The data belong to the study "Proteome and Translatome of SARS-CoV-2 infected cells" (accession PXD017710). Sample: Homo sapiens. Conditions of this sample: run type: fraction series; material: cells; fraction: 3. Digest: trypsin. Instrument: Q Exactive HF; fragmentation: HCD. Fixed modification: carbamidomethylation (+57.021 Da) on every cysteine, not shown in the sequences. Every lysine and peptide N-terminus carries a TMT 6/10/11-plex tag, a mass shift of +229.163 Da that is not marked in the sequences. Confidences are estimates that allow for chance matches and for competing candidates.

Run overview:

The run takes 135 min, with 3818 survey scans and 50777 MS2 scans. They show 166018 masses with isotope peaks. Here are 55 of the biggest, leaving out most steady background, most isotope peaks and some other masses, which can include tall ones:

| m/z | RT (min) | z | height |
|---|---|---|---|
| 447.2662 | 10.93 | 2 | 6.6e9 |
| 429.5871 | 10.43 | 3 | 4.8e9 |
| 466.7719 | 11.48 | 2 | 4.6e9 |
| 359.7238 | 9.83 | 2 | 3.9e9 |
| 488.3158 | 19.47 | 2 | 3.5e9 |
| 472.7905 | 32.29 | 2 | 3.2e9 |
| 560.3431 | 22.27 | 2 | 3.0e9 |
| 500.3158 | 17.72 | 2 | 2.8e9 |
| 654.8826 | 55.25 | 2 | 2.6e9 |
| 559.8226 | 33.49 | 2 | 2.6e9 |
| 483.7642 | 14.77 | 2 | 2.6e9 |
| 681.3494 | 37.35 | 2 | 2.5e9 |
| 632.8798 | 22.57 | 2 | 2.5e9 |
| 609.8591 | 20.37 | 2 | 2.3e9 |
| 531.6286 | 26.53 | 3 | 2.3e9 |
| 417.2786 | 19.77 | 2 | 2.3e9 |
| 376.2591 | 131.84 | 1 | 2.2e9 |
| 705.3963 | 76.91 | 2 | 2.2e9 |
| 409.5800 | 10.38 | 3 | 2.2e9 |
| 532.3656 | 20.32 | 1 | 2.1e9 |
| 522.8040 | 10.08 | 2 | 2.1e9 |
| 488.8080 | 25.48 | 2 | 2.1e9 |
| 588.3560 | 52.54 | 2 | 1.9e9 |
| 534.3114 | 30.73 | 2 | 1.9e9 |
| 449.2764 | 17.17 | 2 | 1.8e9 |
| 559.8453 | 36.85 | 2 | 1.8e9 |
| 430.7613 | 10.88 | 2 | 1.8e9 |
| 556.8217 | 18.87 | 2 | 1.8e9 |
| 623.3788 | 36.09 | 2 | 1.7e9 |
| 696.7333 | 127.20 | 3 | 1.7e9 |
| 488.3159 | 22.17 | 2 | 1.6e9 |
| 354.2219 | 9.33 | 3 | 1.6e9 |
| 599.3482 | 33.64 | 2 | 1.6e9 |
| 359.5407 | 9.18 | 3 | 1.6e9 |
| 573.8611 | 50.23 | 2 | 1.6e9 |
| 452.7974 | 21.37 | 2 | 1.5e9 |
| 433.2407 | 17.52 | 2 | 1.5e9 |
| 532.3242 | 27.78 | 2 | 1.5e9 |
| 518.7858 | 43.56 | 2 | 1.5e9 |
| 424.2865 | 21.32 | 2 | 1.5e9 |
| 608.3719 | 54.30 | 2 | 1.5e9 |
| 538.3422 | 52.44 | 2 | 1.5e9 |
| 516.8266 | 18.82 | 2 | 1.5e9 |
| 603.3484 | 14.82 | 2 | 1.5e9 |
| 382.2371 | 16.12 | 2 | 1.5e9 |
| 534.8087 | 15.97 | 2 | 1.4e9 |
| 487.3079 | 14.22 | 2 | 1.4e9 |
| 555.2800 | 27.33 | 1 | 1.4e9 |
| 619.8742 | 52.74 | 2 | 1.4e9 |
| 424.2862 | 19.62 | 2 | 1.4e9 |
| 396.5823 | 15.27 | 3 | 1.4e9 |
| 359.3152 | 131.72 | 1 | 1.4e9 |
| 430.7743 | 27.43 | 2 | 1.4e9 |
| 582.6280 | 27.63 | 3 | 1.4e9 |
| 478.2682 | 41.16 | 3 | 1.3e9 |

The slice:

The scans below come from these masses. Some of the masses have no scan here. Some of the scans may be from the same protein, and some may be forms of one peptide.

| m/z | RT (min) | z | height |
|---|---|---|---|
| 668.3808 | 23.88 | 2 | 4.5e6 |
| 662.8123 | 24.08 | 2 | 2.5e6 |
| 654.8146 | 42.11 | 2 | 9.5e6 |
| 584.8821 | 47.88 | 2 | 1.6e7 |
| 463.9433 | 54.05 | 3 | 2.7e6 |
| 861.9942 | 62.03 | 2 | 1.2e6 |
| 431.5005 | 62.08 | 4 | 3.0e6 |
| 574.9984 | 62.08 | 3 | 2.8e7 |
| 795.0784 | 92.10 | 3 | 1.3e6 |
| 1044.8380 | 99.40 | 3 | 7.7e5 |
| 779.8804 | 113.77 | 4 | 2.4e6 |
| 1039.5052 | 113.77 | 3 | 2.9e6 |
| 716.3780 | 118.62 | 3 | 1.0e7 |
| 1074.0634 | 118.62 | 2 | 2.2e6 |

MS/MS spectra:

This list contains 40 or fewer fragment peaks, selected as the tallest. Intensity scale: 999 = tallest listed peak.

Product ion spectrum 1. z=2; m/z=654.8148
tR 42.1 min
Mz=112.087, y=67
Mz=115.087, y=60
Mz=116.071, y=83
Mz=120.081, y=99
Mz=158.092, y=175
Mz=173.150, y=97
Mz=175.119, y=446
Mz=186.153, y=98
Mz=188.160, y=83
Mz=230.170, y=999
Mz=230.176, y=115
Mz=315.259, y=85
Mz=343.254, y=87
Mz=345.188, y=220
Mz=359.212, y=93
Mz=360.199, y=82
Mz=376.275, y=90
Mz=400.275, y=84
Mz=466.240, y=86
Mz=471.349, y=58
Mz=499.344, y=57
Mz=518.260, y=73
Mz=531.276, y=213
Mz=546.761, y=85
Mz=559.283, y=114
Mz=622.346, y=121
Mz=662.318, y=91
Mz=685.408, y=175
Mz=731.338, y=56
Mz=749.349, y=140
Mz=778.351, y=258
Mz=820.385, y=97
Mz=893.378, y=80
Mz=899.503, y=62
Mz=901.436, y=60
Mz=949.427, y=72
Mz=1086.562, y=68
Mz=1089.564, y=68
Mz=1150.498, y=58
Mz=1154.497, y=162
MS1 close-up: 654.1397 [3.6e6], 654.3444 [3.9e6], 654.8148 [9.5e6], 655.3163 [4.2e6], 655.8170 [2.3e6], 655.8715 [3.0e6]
Interpreted peaks:
mz,ion
112.087,imm R-NH3
158.092,y1-NH3
175.119,y1
230.170,tag ion
360.199,y3
531.276,b2
662.318,b3
731.338,b4-H2O
749.349,b4
778.351,y7
820.385,b5
893.378,y8
949.427,b6
Top candidate: WDMSAENAR
Confidence: 99%
Protein: Tyrosine-protein kinase BAZ1B (BAZ1B, Q9UIG0)

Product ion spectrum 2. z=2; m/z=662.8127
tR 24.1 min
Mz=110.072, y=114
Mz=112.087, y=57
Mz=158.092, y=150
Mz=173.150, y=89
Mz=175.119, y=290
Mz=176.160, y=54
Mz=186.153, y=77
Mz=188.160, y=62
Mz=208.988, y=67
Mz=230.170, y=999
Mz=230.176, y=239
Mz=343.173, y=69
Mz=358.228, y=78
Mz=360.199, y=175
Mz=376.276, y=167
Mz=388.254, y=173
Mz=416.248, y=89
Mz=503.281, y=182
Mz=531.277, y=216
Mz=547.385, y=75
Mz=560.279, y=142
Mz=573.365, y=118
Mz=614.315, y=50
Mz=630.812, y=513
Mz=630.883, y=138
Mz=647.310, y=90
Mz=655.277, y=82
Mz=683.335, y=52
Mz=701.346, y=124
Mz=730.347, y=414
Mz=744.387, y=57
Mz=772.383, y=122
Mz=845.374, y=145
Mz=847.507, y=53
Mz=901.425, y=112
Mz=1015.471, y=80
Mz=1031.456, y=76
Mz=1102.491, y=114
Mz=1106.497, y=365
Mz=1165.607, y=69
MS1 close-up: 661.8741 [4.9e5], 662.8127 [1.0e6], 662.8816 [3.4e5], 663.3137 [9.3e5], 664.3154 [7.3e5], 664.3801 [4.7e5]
Against scan 1, this peptide measures about 16.00 Da heavier. The peaks in common include that scan's b2, y1 and y3.
Interpreted peaks:
mz,ion
112.087,imm R-NH3
158.092,y1-NH3
175.119,y1
230.170,tag ion
343.173,y3-NH3
360.199,y3
388.254,a1
416.248,b1
503.281,a2
531.277,b2
560.279,y5
614.315,b3-CH4SO
630.812,p-CH4SO++
647.310,y6
701.346,b4-CH4SO
730.347,y7-CH4SO
772.383,b5-CH4SO
845.374,y8-CH4SO
901.425,b6-CH4SO
1015.471,b7-CH4SO
Top candidate: WDM(ox)SAENAR
Confidence: 99%
Protein: Tyrosine-protein kinase BAZ1B (BAZ1B, Q9UIG0)

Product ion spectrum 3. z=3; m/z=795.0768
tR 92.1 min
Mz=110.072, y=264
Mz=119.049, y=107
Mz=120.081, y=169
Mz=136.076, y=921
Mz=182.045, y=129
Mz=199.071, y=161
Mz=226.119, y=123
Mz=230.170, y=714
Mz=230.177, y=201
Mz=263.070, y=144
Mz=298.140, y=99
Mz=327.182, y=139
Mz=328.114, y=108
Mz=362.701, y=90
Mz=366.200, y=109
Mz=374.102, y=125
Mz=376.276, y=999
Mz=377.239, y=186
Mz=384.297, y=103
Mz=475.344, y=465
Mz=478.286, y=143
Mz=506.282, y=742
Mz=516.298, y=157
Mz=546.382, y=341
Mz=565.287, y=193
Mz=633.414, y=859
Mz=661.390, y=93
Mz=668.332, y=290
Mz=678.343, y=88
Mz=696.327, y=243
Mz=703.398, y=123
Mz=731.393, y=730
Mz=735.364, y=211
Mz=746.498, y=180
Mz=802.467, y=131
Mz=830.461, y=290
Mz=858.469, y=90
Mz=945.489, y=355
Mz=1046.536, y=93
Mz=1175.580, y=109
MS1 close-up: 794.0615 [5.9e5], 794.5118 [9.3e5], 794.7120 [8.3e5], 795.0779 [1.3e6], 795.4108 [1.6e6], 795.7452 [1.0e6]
Interpreted peaks:
mz,ion
120.081,imm F
226.119,internal PQ
230.170,tag ion
263.070,internal DM(ox)
376.276,y1
377.239,b1
475.344,y2
478.286,a2
506.282,b2
546.382,y3
633.414,y4
703.398,a4
731.393,b4
746.498,y5
802.467,a5
830.461,b5
945.489,b6
1046.536,b7
1175.580,b8
Top candidate: FEPQVDTEAEDM(ox)ISAVK
Confidence: 99%
Protein: Tyrosine-protein kinase BAZ1B (BAZ1B, Q9UIG0)

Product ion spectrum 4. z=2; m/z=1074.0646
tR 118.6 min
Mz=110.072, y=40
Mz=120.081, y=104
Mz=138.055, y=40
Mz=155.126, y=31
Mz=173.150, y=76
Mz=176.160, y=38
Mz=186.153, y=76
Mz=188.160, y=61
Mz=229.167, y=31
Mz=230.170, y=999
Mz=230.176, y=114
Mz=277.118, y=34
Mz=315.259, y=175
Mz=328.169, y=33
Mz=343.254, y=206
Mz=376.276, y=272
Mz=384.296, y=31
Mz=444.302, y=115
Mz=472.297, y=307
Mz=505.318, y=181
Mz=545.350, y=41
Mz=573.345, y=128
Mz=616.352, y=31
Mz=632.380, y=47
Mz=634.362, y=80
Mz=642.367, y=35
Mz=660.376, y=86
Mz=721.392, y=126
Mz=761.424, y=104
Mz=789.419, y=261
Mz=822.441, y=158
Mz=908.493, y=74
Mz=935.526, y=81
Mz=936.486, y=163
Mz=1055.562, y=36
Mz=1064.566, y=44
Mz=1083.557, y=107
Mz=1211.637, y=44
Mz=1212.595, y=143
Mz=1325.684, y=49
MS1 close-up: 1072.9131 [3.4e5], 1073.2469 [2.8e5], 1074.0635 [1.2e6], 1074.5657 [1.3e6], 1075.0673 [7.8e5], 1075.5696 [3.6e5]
Interpreted peaks:
mz,ion
120.081,imm F
230.170,tag ion
277.118,internal EF
315.259,a1
343.254,b1
376.276,y1
444.302,a2
472.297,b2
505.318,y2
545.350,a3
573.345,b3
616.352,y3-H2O
632.380,a4
634.362,y3
642.367,b4-H2O
660.376,b4
721.392,y4
761.424,a5
789.419,b5
822.441,y5
908.493,a6
935.526,y6
936.486,b6
1055.562,a7
1064.566,y7
1083.557,b7
1211.637,y8
1212.595,b8
1325.684,b9
Top candidate: LETSEFFELTSEEK
Confidence: 99%
Protein: Tyrosine-protein kinase BAZ1B (BAZ1B, Q9UIG0)

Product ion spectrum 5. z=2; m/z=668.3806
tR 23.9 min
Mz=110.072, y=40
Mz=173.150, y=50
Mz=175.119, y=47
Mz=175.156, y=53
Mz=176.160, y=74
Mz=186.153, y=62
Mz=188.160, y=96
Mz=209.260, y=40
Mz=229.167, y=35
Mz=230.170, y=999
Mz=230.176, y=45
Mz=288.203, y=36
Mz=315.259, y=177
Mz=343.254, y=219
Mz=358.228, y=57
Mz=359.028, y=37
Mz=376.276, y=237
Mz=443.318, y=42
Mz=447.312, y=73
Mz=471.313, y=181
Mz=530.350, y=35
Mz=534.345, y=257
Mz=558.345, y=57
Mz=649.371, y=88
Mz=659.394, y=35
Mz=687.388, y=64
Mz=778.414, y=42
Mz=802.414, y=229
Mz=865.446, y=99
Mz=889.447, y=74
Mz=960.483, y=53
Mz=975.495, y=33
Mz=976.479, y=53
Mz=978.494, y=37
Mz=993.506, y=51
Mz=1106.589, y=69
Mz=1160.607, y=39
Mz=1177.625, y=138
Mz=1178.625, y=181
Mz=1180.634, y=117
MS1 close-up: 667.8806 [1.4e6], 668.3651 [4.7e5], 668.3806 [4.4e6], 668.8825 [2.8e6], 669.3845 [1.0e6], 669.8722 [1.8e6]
Interpreted peaks:
mz,ion
230.170,tag ion
315.259,a1
343.254,b1
376.276,y1
443.318,a2
447.312,y2
471.313,b2
530.350,a3
534.345,y3
558.345,b3
649.371,y4
659.394,a4
687.388,b4
778.414,y5
802.414,b5
865.446,y6
889.447,b6
960.483,b7
975.495,y7-H2O
976.479,y7-NH3
993.506,y7
Top candidate: LQSEDSAK
Confidence: 99%
Protein: Tyrosine-protein kinase BAZ1B (BAZ1B, Q9UIG0)

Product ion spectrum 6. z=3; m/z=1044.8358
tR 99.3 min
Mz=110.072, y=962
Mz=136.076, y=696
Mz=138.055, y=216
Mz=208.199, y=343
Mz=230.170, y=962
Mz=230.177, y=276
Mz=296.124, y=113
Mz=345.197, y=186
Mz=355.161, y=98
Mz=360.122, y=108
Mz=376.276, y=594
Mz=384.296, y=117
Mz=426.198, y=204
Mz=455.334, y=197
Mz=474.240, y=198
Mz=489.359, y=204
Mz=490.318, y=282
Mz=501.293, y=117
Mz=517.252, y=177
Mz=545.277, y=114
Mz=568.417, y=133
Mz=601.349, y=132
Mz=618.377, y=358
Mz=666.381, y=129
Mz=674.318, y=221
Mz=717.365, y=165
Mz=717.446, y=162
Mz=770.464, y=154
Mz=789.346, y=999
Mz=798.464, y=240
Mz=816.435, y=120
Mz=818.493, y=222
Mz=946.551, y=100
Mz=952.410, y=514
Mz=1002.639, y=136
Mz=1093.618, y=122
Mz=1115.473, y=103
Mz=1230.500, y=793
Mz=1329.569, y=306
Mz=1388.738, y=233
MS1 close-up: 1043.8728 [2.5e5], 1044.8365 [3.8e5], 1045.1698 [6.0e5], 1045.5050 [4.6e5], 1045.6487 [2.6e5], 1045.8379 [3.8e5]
Interpreted peaks:
mz,ion
110.072,imm H
136.076,imm Y
230.170,tag ion
345.197,b1
360.122,internal PM(ox)D
376.276,y1
474.240,b2
490.318,y2
545.277,b3
601.349,y3-NH3
618.377,y3
674.318,b4
717.446,y4
789.346,b5
818.493,y5
946.551,y6
952.410,b6
1093.618,y7
1115.473,b7
1230.500,b8
1329.569,b9
1388.738,y10-CH4SO
Top candidate: DEAEDYYDVITHPM(ox)DFQTVQNK
Confidence: 99%
Protein: Tyrosine-protein kinase BAZ1B (BAZ1B, Q9UIG0)

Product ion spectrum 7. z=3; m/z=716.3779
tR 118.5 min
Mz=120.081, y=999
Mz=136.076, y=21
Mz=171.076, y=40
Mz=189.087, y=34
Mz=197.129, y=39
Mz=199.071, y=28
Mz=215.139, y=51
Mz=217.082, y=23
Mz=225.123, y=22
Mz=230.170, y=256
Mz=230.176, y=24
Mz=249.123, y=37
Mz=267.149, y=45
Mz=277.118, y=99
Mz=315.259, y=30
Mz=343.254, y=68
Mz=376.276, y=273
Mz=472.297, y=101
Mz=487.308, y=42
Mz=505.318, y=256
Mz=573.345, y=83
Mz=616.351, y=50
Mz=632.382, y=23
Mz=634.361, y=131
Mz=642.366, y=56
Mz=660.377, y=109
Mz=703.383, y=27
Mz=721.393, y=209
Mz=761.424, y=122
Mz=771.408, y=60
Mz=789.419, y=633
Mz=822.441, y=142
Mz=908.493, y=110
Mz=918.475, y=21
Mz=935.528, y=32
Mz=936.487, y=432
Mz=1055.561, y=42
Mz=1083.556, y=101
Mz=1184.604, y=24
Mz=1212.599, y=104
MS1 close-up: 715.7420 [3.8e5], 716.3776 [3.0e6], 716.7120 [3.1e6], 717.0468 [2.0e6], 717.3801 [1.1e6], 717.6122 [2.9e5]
The same neutral mass as scan 4, in a different charge state and at about the same time. Shared peaks include that scan's b7, b8, y1, y2, y3, y4, y5 and y6.
Interpreted peaks:
mz,ion
120.081,imm F
171.076,internal TS-H2O
189.087,internal TS
197.129,internal LT-H2O
199.071,internal SE-H2O
215.139,internal LT
217.082,internal SE
230.170,tag ion
249.123,internal EF-CO
277.118,internal EF
315.259,a1
343.254,b1
376.276,y1
472.297,b2
487.308,y2-H2O
505.318,y2
573.345,b3
616.351,y3-H2O
632.382,a4
634.361,y3
642.366,b4-H2O
660.377,b4
703.383,y4-H2O
721.393,y4
761.424,a5
771.408,b5-H2O
789.419,b5
822.441,y5
908.493,a6
918.475,b6-H2O
935.528,y6
936.487,b6
1055.561,a7
1083.556,b7
1184.604,a8
1212.599,b8
Top candidate: LETSEFFELTSEEK
Confidence: 99%
Protein: Tyrosine-protein kinase BAZ1B (BAZ1B, Q9UIG0)

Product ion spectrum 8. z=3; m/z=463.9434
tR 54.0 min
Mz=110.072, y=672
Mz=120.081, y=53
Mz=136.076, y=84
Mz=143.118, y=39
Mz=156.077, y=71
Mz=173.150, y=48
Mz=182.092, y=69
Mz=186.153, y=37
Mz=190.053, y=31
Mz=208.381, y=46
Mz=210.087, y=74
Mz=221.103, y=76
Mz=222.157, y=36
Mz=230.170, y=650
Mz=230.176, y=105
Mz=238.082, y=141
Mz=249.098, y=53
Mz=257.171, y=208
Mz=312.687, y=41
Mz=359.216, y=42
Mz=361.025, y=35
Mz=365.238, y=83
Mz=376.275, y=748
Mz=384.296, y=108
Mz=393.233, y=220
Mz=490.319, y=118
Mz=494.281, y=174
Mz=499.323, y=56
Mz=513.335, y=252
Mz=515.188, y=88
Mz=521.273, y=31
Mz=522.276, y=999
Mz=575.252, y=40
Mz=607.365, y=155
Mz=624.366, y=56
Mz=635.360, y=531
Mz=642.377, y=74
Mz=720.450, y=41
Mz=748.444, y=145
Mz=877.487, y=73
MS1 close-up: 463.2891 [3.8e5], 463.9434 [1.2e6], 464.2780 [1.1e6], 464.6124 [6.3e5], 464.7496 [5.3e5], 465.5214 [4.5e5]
Interpreted peaks:
mz,ion
110.072,imm H
136.076,imm Y
230.170,tag ion
257.171,y2++
312.687,y3-H2O++
365.238,a1
376.275,y1
393.233,b1
494.281,a2
513.335,y2
522.276,b2
607.365,a3
624.366,y3-H2O
635.360,b3
642.377,y3
720.450,a4
748.444,b4
877.487,b5
Top candidate: YELLEHK
Confidence: 99%
Protein: Tyrosine-protein kinase BAZ1B (BAZ1B, Q9UIG0)

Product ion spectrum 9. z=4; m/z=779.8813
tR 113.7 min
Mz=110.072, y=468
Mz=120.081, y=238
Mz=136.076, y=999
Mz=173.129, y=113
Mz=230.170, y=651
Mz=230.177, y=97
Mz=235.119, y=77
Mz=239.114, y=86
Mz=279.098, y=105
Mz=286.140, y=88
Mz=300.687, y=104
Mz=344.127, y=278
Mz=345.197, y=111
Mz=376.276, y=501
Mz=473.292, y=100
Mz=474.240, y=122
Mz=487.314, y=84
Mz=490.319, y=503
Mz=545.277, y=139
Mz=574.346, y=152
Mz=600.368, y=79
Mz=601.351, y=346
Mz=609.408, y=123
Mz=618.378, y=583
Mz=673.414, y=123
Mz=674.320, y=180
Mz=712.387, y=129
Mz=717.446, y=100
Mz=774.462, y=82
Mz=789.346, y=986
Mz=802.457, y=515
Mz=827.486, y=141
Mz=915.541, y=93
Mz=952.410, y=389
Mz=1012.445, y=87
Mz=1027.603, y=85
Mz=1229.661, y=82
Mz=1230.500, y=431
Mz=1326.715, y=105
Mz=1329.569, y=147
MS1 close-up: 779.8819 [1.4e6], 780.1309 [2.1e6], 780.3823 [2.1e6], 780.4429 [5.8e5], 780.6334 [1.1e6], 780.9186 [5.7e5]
Relative to scan 6, the neutral mass is about 15.99 Da lighter. The peaks in common include that scan's b5, b6, b8, b9, y1, y2, y3 and y4.
Interpreted peaks:
mz,ion
110.072,imm H
120.081,imm F
136.076,imm Y
230.170,tag ion
235.119,internal HP
239.114,internal TH
279.098,internal DY
344.127,internal PMD
345.197,b1
376.276,y1
473.292,y2-NH3
474.240,b2
490.319,y2
545.277,b3
600.368,y3-H2O
601.351,y3-NH3
618.378,y3
674.320,b4
717.446,y4
789.346,b5
952.410,b6
1012.445,b15++
1230.500,b8
1329.569,b9
Top candidate: DEAEDYYDVITHPMDFQTVQNK
Confidence: 99%
Protein: Tyrosine-protein kinase BAZ1B (BAZ1B, Q9UIG0)

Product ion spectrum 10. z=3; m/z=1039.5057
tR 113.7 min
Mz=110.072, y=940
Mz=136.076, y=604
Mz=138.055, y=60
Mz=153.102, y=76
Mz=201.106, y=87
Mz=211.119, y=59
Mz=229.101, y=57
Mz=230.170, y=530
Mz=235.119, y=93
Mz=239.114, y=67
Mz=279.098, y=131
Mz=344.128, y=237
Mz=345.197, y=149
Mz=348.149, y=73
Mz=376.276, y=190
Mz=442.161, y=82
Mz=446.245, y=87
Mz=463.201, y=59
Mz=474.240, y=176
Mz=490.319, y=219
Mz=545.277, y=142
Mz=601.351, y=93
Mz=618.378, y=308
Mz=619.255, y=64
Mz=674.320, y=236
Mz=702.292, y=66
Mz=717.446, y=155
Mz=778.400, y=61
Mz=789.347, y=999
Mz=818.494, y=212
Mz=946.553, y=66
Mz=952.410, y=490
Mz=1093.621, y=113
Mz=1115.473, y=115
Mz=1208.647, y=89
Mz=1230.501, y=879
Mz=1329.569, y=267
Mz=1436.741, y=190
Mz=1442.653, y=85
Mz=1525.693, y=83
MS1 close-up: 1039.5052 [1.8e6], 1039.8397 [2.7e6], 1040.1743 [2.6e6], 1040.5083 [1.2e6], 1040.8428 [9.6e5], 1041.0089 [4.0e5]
Same neutral mass as scan 9, at another charge and at about the same time. Shared peaks include that scan's b5, b6, b8, b9, y1, y2, y3 and y4.
Interpreted peaks:
mz,ion
110.072,imm H
136.076,imm Y
201.106,internal PM-CO
211.119,internal TH-CO
229.101,internal PM
230.170,tag ion
235.119,internal HP
239.114,internal TH
279.098,internal DY
344.128,internal PMD
345.197,b1
376.276,y1
442.161,internal DYY
446.245,a2
474.240,b2
490.319,y2
545.277,b3
601.351,y3-NH3
618.378,y3
619.255,internal PMDFQ
674.320,b4
717.446,y4
778.400,y11-H2O++
789.347,b5
818.494,y5
946.553,y6
952.410,b6
1093.621,y7
1115.473,b7
1208.647,y8
1230.501,b8
1329.569,b9
1436.741,y10
1442.653,b10
1525.693,b11-H2O
Top candidate: DEAEDYYDVITHPMDFQTVQNK
Confidence: 99%
Protein: Tyrosine-protein kinase BAZ1B (BAZ1B, Q9UIG0)

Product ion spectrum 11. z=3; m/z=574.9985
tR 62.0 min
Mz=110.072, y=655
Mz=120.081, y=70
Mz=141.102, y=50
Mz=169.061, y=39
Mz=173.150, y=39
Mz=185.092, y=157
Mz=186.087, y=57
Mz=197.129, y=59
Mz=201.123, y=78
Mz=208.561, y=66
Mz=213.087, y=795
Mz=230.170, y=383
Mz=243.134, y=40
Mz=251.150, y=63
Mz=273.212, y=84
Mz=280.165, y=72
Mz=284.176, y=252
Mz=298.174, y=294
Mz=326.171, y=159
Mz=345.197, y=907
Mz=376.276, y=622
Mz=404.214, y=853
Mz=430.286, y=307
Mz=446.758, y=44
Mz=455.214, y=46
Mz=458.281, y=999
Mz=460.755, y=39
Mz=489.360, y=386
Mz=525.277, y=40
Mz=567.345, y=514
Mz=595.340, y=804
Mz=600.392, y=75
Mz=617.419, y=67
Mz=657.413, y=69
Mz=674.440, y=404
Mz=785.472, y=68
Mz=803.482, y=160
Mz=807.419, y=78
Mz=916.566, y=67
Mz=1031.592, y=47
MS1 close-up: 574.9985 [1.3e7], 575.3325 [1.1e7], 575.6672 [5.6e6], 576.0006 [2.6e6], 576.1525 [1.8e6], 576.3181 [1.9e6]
Interpreted peaks:
mz,ion
110.072,imm H
185.092,internal PD-CO
186.087,internal GQ
213.087,internal PD
230.170,tag ion
243.134,internal LE
251.150,internal LH
298.174,b3++
326.171,internal PDL
345.197,b1
376.276,y1
404.214,b5++
430.286,a2
455.214,internal PDLE
458.281,b2
460.755,b6++
489.360,y2
525.277,b7++
567.345,a3
595.340,b3
600.392,y3-NH3
617.419,y3
657.413,y4-NH3
674.440,y4
785.472,y5-H2O
803.482,y5
807.419,b5
916.566,y6
1031.592,y7
Top candidate: DLHPDLEGQLK
Confidence: 99%
Protein: UDP-glucose:glycoprotein glucosyltransferase 1 (UGGT1, Q9NYU2)

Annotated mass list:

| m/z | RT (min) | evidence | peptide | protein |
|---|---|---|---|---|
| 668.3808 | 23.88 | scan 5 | LQSEDSAK | BAZ1B |
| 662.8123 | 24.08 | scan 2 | WDM(ox)SAENAR | BAZ1B |
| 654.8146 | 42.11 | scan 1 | WDMSAENAR | BAZ1B |
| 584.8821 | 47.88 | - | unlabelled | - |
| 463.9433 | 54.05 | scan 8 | YELLEHK | BAZ1B |
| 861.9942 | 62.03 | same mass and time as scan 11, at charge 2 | DLHPDLEGQLK | UGGT1 |
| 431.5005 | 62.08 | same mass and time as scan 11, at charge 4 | DLHPDLEGQLK | UGGT1 |
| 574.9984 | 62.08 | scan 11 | DLHPDLEGQLK | UGGT1 |
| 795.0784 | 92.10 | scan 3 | FEPQVDTEAEDM(ox)ISAVK | BAZ1B |
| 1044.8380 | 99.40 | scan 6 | DEAEDYYDVITHPM(ox)DFQTVQNK | BAZ1B |
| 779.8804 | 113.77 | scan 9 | DEAEDYYDVITHPMDFQTVQNK | BAZ1B |
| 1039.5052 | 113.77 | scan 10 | DEAEDYYDVITHPMDFQTVQNK | BAZ1B |
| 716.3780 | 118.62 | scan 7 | LETSEFFELTSEEK | BAZ1B |
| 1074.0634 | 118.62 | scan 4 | LETSEFFELTSEEK | BAZ1B |

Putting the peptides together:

- Scans 1, 2, 3, 4, 5, 6, 7, 8, 9 and 10: 6 peptides of Tyrosine-protein kinase BAZ1B (BAZ1B, Q9UIG0). These scans cover residues 526-532, 732-745, 827-843, 1122-1129, 1178-1186 and 1371-1392 of its 1483 residues.